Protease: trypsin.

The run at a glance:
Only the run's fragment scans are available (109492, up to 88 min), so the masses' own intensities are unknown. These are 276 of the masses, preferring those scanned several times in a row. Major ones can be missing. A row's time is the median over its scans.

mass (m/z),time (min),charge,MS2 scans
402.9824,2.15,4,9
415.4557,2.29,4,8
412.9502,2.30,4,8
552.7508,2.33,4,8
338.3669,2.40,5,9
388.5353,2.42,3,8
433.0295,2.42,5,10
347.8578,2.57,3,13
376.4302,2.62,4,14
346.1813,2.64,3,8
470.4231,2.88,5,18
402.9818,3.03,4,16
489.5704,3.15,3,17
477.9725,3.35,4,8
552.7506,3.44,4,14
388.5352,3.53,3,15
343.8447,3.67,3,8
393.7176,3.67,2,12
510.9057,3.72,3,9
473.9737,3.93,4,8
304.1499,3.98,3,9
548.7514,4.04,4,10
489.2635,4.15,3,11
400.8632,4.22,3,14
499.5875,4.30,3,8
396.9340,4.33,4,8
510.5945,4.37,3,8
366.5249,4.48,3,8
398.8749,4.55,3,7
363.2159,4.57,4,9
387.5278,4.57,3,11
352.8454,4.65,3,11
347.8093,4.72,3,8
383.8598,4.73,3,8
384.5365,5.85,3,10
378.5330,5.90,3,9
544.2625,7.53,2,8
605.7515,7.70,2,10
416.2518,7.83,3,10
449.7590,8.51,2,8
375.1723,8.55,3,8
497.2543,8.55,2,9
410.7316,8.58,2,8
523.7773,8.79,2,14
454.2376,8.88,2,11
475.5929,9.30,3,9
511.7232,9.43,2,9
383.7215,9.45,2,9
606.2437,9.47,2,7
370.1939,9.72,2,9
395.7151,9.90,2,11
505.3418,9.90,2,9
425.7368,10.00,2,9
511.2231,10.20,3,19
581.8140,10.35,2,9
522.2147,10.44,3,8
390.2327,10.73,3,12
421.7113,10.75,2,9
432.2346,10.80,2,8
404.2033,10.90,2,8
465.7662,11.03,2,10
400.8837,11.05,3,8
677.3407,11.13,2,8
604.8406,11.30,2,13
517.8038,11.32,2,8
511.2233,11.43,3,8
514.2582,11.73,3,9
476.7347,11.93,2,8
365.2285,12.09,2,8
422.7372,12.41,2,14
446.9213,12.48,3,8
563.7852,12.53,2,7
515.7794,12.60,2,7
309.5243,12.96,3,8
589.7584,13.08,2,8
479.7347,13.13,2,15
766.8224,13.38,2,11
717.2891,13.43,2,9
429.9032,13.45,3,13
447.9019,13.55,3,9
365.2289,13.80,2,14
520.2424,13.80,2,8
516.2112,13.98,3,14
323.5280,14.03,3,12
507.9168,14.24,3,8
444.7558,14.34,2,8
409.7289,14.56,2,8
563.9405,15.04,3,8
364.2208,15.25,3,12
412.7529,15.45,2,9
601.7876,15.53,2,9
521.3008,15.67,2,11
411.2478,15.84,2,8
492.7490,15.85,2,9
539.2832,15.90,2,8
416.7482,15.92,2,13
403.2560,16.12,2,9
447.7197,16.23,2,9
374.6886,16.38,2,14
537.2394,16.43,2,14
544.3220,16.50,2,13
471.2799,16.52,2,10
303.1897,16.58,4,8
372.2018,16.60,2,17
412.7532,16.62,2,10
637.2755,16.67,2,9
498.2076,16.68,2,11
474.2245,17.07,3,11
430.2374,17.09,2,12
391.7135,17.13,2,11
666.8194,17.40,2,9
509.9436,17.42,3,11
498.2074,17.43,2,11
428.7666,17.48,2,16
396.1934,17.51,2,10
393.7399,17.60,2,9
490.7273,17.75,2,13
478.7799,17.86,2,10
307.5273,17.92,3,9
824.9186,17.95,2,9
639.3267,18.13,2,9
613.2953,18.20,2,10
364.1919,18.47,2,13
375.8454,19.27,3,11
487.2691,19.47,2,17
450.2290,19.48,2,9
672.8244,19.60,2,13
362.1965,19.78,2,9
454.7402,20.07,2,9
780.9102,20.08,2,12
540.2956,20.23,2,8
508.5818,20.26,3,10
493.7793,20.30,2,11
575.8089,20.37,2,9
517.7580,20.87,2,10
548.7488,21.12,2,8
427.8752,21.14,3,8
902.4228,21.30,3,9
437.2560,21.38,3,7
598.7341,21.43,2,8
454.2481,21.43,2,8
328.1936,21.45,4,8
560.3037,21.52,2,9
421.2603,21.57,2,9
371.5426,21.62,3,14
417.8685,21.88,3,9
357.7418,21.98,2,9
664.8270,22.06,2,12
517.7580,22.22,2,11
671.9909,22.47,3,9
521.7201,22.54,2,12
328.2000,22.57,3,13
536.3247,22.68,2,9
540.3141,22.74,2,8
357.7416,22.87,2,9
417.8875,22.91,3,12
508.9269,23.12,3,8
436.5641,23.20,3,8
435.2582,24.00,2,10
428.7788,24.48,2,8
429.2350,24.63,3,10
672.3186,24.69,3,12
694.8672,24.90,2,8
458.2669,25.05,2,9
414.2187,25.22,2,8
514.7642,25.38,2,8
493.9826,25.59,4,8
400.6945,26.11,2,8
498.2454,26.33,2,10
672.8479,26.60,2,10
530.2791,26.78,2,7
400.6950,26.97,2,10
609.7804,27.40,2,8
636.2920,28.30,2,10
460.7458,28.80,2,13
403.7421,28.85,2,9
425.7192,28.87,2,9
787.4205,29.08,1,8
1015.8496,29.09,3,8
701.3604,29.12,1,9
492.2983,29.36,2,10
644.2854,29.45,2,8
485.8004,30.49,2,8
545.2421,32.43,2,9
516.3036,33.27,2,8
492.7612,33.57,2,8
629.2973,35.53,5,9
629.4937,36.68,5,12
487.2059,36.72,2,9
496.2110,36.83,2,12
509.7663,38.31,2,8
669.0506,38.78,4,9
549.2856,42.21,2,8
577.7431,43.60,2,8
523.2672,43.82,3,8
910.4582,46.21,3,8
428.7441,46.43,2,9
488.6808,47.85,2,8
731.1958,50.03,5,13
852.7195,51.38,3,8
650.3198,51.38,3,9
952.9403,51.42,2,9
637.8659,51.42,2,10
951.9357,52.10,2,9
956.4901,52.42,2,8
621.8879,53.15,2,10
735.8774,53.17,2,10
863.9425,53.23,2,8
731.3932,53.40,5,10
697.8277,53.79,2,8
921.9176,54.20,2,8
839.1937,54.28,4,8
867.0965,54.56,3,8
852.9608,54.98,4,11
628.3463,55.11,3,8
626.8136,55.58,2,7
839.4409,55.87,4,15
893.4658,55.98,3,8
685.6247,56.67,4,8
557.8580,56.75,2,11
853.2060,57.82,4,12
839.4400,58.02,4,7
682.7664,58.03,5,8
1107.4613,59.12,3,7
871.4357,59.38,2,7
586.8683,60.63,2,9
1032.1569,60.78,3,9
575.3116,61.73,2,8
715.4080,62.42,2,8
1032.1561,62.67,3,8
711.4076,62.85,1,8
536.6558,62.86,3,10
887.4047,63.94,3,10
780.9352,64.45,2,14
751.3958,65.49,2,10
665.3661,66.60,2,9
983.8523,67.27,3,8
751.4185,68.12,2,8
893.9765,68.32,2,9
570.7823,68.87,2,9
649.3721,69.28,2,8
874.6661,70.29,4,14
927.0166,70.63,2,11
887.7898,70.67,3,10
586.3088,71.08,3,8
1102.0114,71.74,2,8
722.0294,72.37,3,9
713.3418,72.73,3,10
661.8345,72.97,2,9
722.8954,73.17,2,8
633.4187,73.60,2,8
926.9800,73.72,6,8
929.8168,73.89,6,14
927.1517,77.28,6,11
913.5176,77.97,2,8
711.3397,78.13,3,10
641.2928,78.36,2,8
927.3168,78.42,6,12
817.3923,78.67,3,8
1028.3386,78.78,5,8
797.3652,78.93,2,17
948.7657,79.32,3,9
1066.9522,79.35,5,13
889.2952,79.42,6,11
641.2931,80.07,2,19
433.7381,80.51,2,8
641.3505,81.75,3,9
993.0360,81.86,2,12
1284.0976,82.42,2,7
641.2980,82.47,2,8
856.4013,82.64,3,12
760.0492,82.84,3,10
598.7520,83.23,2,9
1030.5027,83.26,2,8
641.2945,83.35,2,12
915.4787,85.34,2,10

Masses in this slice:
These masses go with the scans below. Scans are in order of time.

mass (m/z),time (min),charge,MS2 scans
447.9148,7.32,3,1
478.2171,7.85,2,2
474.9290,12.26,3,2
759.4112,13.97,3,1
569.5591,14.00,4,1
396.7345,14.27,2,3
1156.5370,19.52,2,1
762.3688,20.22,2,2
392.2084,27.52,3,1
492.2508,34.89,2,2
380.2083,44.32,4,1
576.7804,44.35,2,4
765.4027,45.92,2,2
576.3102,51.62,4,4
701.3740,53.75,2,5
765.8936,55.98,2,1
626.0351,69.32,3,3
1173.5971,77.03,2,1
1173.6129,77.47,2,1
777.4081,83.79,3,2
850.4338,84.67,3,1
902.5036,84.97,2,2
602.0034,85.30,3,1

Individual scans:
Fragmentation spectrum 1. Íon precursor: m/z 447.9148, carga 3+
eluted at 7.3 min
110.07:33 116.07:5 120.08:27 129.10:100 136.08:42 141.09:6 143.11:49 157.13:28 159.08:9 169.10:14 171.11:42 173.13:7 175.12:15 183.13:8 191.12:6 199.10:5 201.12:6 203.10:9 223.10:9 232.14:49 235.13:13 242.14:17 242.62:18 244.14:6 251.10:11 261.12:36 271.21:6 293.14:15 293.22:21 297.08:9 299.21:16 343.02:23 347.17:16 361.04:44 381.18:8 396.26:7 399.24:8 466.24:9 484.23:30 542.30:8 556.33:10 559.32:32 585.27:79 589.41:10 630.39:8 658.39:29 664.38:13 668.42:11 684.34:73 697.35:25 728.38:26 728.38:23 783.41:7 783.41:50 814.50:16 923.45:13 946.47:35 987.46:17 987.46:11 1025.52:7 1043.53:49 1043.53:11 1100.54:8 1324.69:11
Interpretation: KGIPYVVTHDGR
Assignment confidence: 99%
Competing matches: none found
Fragment matches:
110.07	imm. H
136.08	imm. Y
173.13	internal-VT-CO
175.12	y1
201.12	internal-VT
232.14	y2
242.62	y4²⁺
261.12	internal-PY
271.21	a3
293.14	y5²⁺
299.21	b3
347.17	y3
396.26	b4
484.23	y4
542.30	b5-NH3
559.32	b5
585.27	y5
658.39	b6
684.34	y6
783.41	y7
946.47	y8
1025.52	y9-H2O
1043.53	y9

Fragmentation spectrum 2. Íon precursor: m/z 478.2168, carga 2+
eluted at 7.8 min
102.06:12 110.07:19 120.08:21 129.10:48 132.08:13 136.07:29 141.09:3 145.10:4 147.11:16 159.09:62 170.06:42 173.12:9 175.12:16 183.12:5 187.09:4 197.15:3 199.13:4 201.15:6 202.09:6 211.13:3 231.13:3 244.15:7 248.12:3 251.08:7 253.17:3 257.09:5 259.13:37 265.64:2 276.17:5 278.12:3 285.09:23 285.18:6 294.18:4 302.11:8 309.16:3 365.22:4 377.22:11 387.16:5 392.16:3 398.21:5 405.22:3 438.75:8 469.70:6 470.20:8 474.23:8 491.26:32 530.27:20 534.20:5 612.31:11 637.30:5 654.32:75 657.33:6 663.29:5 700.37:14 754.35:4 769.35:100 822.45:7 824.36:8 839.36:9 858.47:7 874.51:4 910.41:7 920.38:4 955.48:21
Interpretation: WDYNTTR
Assignment confidence: 99%
Competing matches: none found
Fragment matches:
136.07	imm. Y
159.09	imm. W
175.12	y1
276.17	y2
302.11	b2
377.22	y3
469.70	precursor-NH3²⁺
474.23	y4-NH3
491.26	y4
637.30	y5-NH3
654.32	y5
769.35	y6

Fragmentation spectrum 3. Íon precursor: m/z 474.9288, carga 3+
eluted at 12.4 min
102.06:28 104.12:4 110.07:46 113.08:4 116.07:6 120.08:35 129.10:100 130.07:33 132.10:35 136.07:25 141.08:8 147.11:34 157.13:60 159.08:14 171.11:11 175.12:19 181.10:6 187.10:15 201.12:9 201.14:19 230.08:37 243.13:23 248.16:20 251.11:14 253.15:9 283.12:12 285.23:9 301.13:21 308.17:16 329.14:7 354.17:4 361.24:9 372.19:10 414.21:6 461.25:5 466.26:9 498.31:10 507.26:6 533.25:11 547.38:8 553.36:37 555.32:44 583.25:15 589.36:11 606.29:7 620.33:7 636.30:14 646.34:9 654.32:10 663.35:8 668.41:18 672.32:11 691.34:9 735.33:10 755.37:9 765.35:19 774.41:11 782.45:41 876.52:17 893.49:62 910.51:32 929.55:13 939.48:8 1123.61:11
Interpretation: IADGGVQNIGHITK
Assignment confidence: 99%
Competing matches: none found
Fragment matches:
110.07	imm. H
116.07	y2-NH3²⁺
147.11	y1
248.16	y2
308.17	internal-IGH
329.14	internal-DGGV
361.24	y3
414.21	b5
498.31	y4
555.32	y5
646.34	y13-H2O²⁺
668.41	y6
755.37	b8
782.45	y7
893.49	y8-NH3
910.51	y8
1123.61	y11

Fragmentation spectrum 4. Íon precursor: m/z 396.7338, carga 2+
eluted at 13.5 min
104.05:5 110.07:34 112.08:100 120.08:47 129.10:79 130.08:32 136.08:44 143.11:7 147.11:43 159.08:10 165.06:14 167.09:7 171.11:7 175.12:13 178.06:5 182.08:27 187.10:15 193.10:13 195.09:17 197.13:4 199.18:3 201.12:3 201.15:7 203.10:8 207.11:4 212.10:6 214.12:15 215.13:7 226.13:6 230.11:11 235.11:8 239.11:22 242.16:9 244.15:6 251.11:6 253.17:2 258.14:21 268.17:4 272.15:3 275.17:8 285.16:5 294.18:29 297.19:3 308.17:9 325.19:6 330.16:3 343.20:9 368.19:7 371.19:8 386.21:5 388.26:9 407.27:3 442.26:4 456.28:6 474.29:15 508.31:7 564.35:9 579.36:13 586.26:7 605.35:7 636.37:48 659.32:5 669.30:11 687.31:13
Interpretation: NVATLFK
Assignment confidence: 98%
Competing matches: none found
Fragment matches:
120.08	imm. F
147.11	y1
214.12	b2
285.16	b3
294.18	y2
368.19	b4-H2O
407.27	y3
508.31	y4
579.36	y5

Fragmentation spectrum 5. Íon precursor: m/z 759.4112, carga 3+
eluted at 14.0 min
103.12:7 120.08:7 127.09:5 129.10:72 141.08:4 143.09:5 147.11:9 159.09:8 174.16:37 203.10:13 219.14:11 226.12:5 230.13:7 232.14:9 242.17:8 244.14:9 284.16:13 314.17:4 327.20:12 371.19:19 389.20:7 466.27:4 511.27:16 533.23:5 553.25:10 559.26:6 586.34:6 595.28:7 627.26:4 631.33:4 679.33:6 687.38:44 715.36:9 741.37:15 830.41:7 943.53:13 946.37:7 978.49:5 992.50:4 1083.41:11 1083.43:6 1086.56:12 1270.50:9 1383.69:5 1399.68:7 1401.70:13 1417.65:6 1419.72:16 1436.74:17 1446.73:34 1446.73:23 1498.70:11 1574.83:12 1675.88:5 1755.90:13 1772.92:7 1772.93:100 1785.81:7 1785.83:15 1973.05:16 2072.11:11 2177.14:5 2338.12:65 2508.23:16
Interpretation: TTVSIPTKPYQDQKPGTSGLR as its M+2 isotope
Assignment confidence: 90%
Competing matches: none found
Fragment matches:
203.10	b2
284.16	b3-H2O
327.20	internal-PTK
371.19	b4-H2O
389.20	b4
687.38	y7
715.36	y13-NH3²⁺
943.53	y9
1446.73	y13
1574.83	y14
1675.88	y15
1755.90	y16-NH3
1772.93	y16
1973.05	y18
2072.11	y19

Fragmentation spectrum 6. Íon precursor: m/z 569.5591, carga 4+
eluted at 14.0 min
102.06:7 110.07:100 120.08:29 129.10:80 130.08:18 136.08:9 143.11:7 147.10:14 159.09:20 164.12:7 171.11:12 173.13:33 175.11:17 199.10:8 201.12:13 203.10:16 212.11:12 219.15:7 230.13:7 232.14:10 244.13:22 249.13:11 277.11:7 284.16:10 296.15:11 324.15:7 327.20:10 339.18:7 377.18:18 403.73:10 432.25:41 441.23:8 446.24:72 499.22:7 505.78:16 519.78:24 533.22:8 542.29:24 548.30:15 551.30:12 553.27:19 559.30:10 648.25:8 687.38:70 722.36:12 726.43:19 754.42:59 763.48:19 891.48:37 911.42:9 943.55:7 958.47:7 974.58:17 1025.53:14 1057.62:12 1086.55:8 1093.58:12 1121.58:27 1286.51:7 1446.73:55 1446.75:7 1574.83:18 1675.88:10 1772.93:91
Interpretation: TTVSIPTKPYQDQKPGTSGLR as its M+1 isotope
Assignment confidence: 85%
Competing matches: none found
Fragment matches:
136.08	imm. Y
203.10	b2
327.20	internal-PTK
559.30	y15³⁺
687.38	y7
1446.73	y13
1574.83	y14
1675.88	y15
1772.93	y16

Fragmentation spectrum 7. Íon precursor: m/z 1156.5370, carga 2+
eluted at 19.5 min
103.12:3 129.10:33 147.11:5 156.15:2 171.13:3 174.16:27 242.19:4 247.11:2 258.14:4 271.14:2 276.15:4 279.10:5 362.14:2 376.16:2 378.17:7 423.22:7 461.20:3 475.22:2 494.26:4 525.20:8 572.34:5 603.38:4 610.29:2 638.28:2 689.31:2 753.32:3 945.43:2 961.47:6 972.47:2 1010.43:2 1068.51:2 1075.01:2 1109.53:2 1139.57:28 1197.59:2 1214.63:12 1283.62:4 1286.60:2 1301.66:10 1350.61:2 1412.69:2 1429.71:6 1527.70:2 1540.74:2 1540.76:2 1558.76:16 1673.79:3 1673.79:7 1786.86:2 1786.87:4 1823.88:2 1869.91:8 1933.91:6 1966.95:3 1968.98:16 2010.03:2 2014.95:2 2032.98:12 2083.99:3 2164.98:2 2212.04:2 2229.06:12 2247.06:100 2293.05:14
Interpretation: YDVM(+15.99)IDEQSPRPNQQAFEK as its M+1 isotope
Assignment confidence: 99%
Competing matches: none found
Fragment matches:
129.10	y1-H2O
147.11	y1
258.14	y2-H2O
276.15	y2
279.10	b2
362.14	internal-DVM(+15.99)
376.16	internal-M(+15.99)ID
378.17	b3
423.22	y3
461.20	b4-CH4SO
475.22	internal-DVM(+15.99)I
494.26	y4
525.20	b4
610.29	a5
638.28	b5
689.31	b6-CH4SO
753.32	b6
961.47	y8
1197.59	y10-NH3
1214.63	y10
1286.60	b11-CH4SO
1301.66	y11
1350.61	b11
1412.69	y12-NH3
1429.71	y12
1540.76	y13-H2O
1558.76	y13
1673.79	y14
1786.87	y15
1869.91	y16-CH4SO
1933.91	y16
1968.98	y17-CH4SO
2014.95	y17-H2O
2032.98	y17
2083.99	y18-CH4SO
2164.98	b18

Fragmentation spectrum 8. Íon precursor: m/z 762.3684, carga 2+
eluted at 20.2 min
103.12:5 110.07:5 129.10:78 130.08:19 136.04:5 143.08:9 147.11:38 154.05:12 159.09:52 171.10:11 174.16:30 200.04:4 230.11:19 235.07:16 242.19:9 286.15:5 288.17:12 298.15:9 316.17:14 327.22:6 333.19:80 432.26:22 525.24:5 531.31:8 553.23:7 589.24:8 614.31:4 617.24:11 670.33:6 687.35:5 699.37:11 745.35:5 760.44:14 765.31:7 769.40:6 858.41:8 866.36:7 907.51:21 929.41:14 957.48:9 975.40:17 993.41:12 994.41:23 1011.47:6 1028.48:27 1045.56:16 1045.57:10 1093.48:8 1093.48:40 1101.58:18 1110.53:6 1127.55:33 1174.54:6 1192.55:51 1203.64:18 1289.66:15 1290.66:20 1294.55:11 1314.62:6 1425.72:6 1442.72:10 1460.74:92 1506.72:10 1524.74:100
Interpretation: SM(+15.99)STGHFTQVVWK
Assignment confidence: 99%
Competing matches: none found
Fragment matches:
110.07	imm. H
129.10	y1-H2O
147.11	y1
159.09	imm. W
235.07	b2
316.17	y2-NH3
333.19	y2
432.26	y3
553.23	b6-CH4SO
589.24	a6
617.24	b6
760.44	y6
907.51	y7
929.41	b9-CH4SO
975.40	b9-H2O
993.41	b9
1028.48	b10-CH4SO
1101.58	y9
1127.55	b11-CH4SO
1289.66	y11
1290.66	y11 isotope

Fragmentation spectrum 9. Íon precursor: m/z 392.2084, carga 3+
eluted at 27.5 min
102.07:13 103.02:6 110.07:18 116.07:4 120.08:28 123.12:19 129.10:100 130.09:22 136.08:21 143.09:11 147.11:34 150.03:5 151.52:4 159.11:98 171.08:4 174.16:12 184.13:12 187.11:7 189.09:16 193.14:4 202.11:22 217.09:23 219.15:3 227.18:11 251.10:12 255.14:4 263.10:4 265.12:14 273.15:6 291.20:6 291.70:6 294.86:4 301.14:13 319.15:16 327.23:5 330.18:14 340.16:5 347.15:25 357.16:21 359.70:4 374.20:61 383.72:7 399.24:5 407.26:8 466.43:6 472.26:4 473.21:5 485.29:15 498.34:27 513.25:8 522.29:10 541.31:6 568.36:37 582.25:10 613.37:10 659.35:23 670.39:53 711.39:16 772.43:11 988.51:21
Interpretation: SVSEIHDFLK
Assignment confidence: 99%
Competing matches: none found
Fragment matches:
110.07	imm. H
120.08	imm. F
129.10	y1-H2O
130.09	y1-NH3
147.11	y1
159.11	a2
187.11	b2
330.18	y5²⁺
407.26	y3
522.29	y4
659.35	y5
772.43	y6
988.51	y8

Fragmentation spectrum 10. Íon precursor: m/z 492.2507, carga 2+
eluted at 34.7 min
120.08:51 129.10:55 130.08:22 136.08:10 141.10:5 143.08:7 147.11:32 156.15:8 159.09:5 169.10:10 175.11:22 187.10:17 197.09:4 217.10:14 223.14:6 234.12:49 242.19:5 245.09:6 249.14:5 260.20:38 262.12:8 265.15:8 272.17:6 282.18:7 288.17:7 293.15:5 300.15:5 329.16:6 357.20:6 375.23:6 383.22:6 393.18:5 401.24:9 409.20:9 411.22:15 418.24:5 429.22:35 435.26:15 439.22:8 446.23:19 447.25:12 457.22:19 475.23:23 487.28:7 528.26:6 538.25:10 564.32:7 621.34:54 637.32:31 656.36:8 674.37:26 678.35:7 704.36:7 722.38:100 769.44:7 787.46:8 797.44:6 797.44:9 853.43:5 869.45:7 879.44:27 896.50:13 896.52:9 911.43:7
Interpretation: NFTGEFLR
Assignment confidence: 99%
Competing matches: none found
Fragment matches:
120.08	imm. F
234.12	a2
245.09	b2-NH3
262.12	b2
418.24	y3-NH3
435.26	y3
564.32	y4
621.34	y5
704.36	y6-H2O
722.38	y6
869.45	y7

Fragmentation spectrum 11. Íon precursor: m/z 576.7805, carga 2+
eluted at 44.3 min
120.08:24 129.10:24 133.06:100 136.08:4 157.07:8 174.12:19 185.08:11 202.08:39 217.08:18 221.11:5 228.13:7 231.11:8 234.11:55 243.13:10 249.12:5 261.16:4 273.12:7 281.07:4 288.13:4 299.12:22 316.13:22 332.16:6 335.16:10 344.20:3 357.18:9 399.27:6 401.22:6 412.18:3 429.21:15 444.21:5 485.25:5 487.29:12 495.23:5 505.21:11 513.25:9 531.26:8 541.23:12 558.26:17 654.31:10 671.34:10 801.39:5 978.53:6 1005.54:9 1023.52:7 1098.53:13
Interpretation: NSNIELFTTN
Assignment confidence: 99%
Competing matches: none found
Fragment matches:
120.08	imm. F
133.06	y1
202.08	b2
217.08	y2-NH3
228.13	internal-NI
231.11	internal-FT-H2O
234.11	y2
243.13	internal-IE
249.12	internal-FT
288.13	a3
316.13	b3
335.16	y3
357.18	internal-NIE
401.22	a4
412.18	b4-NH3
429.21	b4
444.21	internal-SNIE
541.23	b5-NH3
558.26	b5
654.31	b6-NH3
671.34	b6
801.39	b7-NH3

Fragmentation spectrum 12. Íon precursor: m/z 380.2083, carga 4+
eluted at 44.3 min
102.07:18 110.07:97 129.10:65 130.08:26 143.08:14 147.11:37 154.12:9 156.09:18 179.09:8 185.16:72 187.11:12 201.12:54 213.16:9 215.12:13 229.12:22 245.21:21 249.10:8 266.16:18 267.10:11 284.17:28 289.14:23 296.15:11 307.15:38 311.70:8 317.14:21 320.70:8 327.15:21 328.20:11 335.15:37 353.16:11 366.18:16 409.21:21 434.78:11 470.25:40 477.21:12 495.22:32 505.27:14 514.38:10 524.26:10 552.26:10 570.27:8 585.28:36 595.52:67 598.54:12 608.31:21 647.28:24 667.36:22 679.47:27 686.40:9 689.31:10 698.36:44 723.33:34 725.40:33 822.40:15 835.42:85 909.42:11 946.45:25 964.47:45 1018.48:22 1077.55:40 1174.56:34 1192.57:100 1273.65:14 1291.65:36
Interpretation: ILVDLEHLDWHK
Assignment confidence: 99%
Competing matches: none found
Fragment matches:
110.07	imm. H
129.10	y1-H2O
147.11	y1
185.16	internal-LV-CO
201.12	internal-DL-CO
213.16	internal-LV
229.12	internal-DL
284.17	y2
366.18	internal-HLD
409.21	y6-H2O²⁺
470.25	y3
495.22	internal-DLEH
552.26	internal-HLDW
585.28	y4
698.36	y5
835.42	y6
946.45	y7-H2O
964.47	y7
1077.55	y8
1174.56	y9-H2O
1192.57	y9
1291.65	y10

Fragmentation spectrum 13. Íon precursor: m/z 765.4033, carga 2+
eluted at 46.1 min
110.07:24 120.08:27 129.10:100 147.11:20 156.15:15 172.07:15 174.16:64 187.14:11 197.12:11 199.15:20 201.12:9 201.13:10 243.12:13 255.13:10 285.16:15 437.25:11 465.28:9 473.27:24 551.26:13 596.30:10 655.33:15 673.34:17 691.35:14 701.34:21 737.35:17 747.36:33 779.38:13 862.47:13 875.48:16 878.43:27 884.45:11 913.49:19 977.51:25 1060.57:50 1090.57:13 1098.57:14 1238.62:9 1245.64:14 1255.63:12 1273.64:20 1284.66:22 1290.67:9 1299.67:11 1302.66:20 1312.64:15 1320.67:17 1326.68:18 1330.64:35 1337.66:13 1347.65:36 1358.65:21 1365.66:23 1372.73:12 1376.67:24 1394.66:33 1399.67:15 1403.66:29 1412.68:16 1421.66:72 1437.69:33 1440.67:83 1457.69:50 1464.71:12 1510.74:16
Interpretation: NGIFTLLATEHDAK
Assignment confidence: 98%
Competing matches: none found
Fragment matches:
110.07	imm. H
120.08	imm. F
147.11	y1
172.07	b2
201.12	y2-NH3
285.16	b3
884.45	y8
1060.57	b10
1098.57	y10
1245.64	y11
1284.66	a12
1312.64	b12
1365.66	b13-H2O

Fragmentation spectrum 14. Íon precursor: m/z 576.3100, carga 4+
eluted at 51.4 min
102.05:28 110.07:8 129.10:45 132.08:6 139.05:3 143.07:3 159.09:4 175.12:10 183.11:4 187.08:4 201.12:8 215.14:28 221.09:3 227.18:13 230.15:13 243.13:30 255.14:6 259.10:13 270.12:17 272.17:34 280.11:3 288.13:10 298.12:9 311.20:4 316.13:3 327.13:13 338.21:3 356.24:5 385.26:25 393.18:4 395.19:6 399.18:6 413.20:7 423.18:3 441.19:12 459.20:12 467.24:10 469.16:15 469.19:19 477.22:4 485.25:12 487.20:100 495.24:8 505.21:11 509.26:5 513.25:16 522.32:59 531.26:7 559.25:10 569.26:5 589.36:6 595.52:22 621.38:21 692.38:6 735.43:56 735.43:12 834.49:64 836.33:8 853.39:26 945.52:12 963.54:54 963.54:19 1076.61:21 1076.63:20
Interpretation: EWTKPDNLELLEVNVHLPR
Assignment confidence: 99%
Competing matches: none found
Fragment matches:
102.05	a1
110.07	imm. H
159.09	imm. W
175.12	y1
215.14	internal-LE-CO
227.18	internal-LL
230.15	internal-TK
243.13	internal-LE
255.14	y2-NH3
272.17	y2
288.13	a2
298.12	b2-H2O
311.20	y5²⁺
316.13	b2
327.13	internal-PDN
385.26	y3
522.32	y4
569.26	internal-PDNLE
621.38	y5
735.43	y6
834.49	y7
853.39	b7-H2O
945.52	y8-H2O
963.54	y8
1076.63	y9

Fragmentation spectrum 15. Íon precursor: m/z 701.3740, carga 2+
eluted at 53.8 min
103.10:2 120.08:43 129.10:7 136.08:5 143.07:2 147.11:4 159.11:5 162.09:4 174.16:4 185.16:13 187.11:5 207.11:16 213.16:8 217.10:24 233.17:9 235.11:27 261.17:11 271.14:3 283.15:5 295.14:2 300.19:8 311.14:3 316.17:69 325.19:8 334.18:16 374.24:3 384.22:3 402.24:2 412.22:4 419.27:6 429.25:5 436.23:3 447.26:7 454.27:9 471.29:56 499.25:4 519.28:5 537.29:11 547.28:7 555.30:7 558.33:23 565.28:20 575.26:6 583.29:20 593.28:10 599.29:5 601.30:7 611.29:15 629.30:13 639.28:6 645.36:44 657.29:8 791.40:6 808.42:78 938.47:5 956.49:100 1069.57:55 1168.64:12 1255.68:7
Interpretation: FSVLFYSSPNLK
Assignment confidence: 99%
Competing matches: none found
Fragment matches:
120.08	imm. F
129.10	y1-H2O
136.08	imm. Y
147.11	y1
187.11	internal-SV
207.11	a2
213.16	internal-VL
217.10	b2-H2O
235.11	b2
300.19	internal-SVL
311.14	internal-FY
316.17	b3-H2O
325.19	internal-PNL
334.18	b3
374.24	y3
412.22	internal-SPNL
419.27	a4
429.25	b4-H2O
447.26	b4
454.27	y4-NH3
471.29	y4
558.33	y5
645.36	y6
791.40	y7-NH3
808.42	y7

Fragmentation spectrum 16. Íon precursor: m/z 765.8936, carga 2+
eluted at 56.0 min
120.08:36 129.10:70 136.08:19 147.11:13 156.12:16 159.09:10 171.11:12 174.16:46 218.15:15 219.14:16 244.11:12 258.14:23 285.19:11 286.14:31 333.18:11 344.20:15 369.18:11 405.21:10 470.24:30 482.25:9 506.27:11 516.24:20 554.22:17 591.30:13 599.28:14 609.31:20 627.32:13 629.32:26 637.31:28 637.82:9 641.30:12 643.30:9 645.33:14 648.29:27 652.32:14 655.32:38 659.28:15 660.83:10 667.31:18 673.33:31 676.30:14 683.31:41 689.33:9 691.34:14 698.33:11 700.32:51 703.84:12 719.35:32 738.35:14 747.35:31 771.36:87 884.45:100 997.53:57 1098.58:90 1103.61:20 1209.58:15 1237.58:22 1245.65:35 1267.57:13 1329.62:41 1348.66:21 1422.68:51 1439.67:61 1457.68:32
Relative to scan 13, this peptide measures about 0.98 Da heavier. The peaks in common include that scan's y1, y8, y10 and y11. Shifted by that mass: scan 13's b3 to 286.14.
Interpretation: N(+0.98)GIFTLLATEHDAK
Assignment confidence: 95%
Competing matches: none found
Fragment matches:
120.08	imm. F
129.10	y1-H2O
147.11	y1
171.11	internal-GI
218.15	y2
258.14	a3
286.14	b3
333.18	y3
470.24	y4
516.24	b5-H2O
591.30	b11-NH3²⁺
599.28	y5
700.32	y6
771.36	y7
884.45	y8
997.53	y9
1098.58	y10
1245.65	y11

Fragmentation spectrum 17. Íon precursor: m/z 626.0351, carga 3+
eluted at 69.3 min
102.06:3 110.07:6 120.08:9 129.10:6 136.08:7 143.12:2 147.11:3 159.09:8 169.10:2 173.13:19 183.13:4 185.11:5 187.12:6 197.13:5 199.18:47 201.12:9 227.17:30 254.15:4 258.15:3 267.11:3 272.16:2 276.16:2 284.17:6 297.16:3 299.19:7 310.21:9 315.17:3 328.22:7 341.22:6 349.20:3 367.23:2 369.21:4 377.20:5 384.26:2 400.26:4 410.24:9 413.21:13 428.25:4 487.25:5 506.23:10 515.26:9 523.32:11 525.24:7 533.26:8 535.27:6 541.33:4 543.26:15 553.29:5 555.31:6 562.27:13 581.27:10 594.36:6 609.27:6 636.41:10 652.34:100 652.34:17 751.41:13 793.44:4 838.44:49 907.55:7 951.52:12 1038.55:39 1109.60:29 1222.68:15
Interpretation: LLTVGGILASISVPAAHEK
Assignment confidence: 99%
Competing matches: none found
Fragment matches:
102.06	imm. E
110.07	imm. H
129.10	y1-H2O
147.11	y1
169.10	internal-PA
197.13	internal-VP
199.18	a2
254.15	internal-LAS-H2O
258.15	y2-H2O
267.11	internal-HE
272.16	internal-LAS
276.16	y2
310.21	b3-H2O
315.17	internal-TVGG
328.22	b3
341.22	internal-GGIL
377.20	internal-PAAH
413.21	y3
523.32	b6-H2O
541.33	b6
555.31	y11²⁺
636.41	b7-H2O
652.34	y6
751.41	y7
838.44	y8
907.55	b10-H2O
951.52	y9
1038.55	y10
1109.60	y11
1222.68	y12

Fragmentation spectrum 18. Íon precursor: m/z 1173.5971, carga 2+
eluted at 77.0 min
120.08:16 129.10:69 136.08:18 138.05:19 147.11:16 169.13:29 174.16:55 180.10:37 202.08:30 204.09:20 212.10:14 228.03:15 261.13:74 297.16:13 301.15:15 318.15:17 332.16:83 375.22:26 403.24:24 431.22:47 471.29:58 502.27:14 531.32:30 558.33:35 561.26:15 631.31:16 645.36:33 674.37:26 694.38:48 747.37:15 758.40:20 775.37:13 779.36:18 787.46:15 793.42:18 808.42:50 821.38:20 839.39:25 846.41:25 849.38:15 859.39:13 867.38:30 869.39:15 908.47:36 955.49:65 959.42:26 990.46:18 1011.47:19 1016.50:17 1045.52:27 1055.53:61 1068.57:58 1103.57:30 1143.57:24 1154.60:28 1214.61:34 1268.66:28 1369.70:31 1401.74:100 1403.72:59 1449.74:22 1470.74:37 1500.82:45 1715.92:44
Compared with scan 15, the neutral mass is about 944.45 Da heavier. Recurring here: that scan's y1, y4, y5, y6 and y7.
Interpretation: IM(+15.99)AVAESQVFSVLFYSSPNLK
Assignment confidence: 90%
Competing matches: none found
Fragment matches:
120.08	imm. F
129.10	y1-H2O
136.08	imm. Y
147.11	y1
261.13	b2
318.15	internal-M(+15.99)AV
332.16	b3
471.29	y4
502.27	b5
558.33	y5
631.31	b6
645.36	y6
808.42	y7
846.41	b8
955.49	y8
1068.57	y9
1401.74	y12
1500.82	y13
1715.92	y15

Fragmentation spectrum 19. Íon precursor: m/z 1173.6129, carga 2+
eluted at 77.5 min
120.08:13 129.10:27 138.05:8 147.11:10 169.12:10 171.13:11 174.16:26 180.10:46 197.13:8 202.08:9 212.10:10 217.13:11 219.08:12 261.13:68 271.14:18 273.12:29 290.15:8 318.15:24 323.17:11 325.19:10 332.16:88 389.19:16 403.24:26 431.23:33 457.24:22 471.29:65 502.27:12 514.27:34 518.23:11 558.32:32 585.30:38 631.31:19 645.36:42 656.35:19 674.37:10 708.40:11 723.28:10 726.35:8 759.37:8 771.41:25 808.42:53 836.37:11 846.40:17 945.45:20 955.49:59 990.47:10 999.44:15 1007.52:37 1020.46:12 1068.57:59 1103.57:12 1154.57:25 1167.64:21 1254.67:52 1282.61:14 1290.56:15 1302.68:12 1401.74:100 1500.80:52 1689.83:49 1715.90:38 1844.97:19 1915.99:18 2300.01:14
The same precursor as scan 18 and at about the same time. The peaks in common include that scan's y5, y6, y7, y8, y9, y12, y13 and y15.
Interpretation: IM(+15.99)AVAESQVFSVLFYSSPNLK
Assignment confidence: 90%
Competing matches: none found
Fragment matches:
120.08	imm. F
129.10	y1-H2O
147.11	y1
197.13	b2-CH4SO
212.10	internal-PN
219.08	internal-M(+15.99)A
261.13	b2
318.15	internal-M(+15.99)AV
325.19	internal-PNL
332.16	b3
389.19	internal-M(+15.99)AVA
431.23	b4
471.29	y4
502.27	b5
558.32	y5
631.31	b6
645.36	y6
808.42	y7
846.40	b8
955.49	y8
1068.57	y9
1167.64	y10
1254.67	y11
1401.74	y12
1500.80	y13
1715.90	y15
1915.99	y17

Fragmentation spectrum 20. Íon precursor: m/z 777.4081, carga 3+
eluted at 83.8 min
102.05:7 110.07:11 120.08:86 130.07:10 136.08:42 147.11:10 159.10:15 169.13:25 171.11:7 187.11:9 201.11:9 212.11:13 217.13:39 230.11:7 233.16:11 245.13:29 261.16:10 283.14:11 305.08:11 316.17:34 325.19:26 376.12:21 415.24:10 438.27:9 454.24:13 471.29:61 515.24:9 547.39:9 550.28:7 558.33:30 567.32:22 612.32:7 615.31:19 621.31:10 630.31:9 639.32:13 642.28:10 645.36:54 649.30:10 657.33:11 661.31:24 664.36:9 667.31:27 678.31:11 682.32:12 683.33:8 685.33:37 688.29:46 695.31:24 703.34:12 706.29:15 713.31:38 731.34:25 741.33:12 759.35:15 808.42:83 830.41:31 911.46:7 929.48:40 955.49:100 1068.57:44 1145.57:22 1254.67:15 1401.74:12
Against scan 18, the neutral mass is about 15.98 Da lighter. Recurring here: scan 18's y1, y4, y5, y6, y7, y8, y9 and y12.
Interpretation: IMAVAESQVFSVLFYSSPNLK
Assignment confidence: 99%
Competing matches: none found
Fragment matches:
102.05	imm. E
120.08	imm. F
136.08	imm. Y
147.11	y1
171.11	internal-AV
187.11	internal-SV
233.16	internal-LF-CO
245.13	b2
261.16	internal-LF
316.17	b3
325.19	internal-PNL
415.24	b4
471.29	y4
558.33	y5
645.36	y6
808.42	y7
830.41	b8
911.46	b9-H2O
929.48	b9
955.49	y8
1068.57	y9
1145.57	b11-H2O
1254.67	y11
1401.74	y12

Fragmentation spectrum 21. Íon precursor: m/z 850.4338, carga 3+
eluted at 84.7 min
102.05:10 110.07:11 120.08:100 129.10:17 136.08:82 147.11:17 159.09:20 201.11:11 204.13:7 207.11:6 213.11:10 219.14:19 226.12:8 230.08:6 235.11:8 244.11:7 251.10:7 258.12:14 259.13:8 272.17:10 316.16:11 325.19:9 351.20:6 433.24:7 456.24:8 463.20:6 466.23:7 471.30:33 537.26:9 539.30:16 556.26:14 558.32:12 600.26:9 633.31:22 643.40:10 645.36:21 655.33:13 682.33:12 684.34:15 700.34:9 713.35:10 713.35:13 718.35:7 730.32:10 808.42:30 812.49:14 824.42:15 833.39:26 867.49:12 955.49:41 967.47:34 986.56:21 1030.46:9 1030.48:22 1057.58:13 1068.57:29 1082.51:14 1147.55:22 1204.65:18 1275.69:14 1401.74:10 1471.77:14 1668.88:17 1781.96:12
Interpretation: NDQELIELCNVAFASSPQVLVEK as its M+3 isotope
Assignment confidence: 85%
Competing matches: none found
Fragment matches:
120.08	imm. F
129.10	y1-H2O
259.13	y2-NH3
325.19	internal-PQV
600.26	b5
713.35	b6
812.49	y7
955.49	b8
986.56	y9
1057.58	y10
1204.65	y11
1275.69	y12
1471.77	y14-NH3

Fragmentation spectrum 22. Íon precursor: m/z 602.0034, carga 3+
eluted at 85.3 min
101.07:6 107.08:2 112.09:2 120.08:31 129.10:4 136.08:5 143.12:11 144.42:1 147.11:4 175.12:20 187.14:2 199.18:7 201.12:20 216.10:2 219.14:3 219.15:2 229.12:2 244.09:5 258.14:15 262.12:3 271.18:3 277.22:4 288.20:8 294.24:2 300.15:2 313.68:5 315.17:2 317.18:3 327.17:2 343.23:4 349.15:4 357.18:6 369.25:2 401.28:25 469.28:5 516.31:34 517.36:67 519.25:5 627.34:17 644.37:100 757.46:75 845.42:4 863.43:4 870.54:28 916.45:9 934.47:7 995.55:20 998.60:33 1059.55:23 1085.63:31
Interpretation: SLGISNFSGALIQDLLR
Assignment confidence: 99%
Competing matches: none found
Fragment matches:
101.07	imm. Q
112.09	imm. R-NH3
120.08	imm. F
175.12	y1
201.12	b2
216.10	internal-SGA
229.12	internal-DL
244.09	internal-QD
258.14	b3
262.12	internal-NF
271.18	y2-NH3
288.20	y2
313.68	y5-H2O²⁺
315.17	internal-ISN
349.15	internal-SNF
357.18	internal-IQD
401.28	y3
516.31	y4
627.34	y5-NH3
644.37	y5
757.46	y6
845.42	b9-H2O
863.43	b9
870.54	y7
916.45	b10-H2O
934.47	b10
998.60	y9
1085.63	y10

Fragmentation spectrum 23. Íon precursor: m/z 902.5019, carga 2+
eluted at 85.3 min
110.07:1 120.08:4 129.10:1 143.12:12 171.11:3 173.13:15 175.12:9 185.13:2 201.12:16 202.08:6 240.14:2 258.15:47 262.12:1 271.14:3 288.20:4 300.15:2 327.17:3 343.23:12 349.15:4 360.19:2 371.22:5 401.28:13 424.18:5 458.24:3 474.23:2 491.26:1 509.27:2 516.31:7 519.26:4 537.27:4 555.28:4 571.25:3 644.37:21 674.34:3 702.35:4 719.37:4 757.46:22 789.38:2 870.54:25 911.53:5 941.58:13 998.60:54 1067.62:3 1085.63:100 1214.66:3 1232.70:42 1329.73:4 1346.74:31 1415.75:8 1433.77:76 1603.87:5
The same neutral mass as scan 22, in a different charge state and at about the same time. The peaks in common include that scan's y1, y2, y4, y5, y6, y7, y9 and y10.
Interpretation: SLGISNFSGALIQDLLR
Assignment confidence: 99%
Competing matches: none found
Fragment matches:
120.08	imm. F
143.12	internal-LG-CO
171.11	internal-LG
173.13	a2
175.12	y1
185.13	internal-AL
201.12	b2
240.14	b3-H2O
258.15	b3
262.12	internal-NF
288.20	y2
349.15	internal-SNF
516.31	y4
555.28	b6-NH3
644.37	y5
702.35	b7-NH3
719.37	b7
757.46	y6
789.38	b8-NH3
870.54	y7
941.58	y8
998.60	y9
1067.62	y10-H2O
1085.63	y10
1232.70	y11
1329.73	y12-NH3
1346.74	y12
1415.75	y13-H2O
1433.77	y13
1603.87	y15

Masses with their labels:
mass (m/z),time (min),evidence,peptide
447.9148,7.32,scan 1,KGIPYVVTHDGR
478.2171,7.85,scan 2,WDYNTTR
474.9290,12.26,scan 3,IADGGVQNIGHITK
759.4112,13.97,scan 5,TTVSIPTKPYQDQKPGTSGLR as its M+2 isotope
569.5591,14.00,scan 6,TTVSIPTKPYQDQKPGTSGLR as its M+1 isotope
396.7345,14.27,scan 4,NVATLFK
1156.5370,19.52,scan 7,YDVM(+15.99)IDEQSPRPNQQAFEK as its M+1 isotope
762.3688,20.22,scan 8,SM(+15.99)STGHFTQVVWK
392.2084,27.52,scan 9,SVSEIHDFLK
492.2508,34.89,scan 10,NFTGEFLR
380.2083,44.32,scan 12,ILVDLEHLDWHK
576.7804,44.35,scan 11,NSNIELFTTN
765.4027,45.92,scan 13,NGIFTLLATEHDAK
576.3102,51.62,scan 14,EWTKPDNLELLEVNVHLPR
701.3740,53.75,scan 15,FSVLFYSSPNLK
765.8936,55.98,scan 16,N(+0.98)GIFTLLATEHDAK
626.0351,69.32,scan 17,LLTVGGILASISVPAAHEK
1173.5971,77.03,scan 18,IM(+15.99)AVAESQVFSVLFYSSPNLK
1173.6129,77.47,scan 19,IM(+15.99)AVAESQVFSVLFYSSPNLK
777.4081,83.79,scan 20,IMAVAESQVFSVLFYSSPNLK
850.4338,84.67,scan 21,NDQELIELCNVAFASSPQVLVEK as its M+3 isotope
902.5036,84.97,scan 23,SLGISNFSGALIQDLLR
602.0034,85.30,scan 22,SLGISNFSGALIQDLLR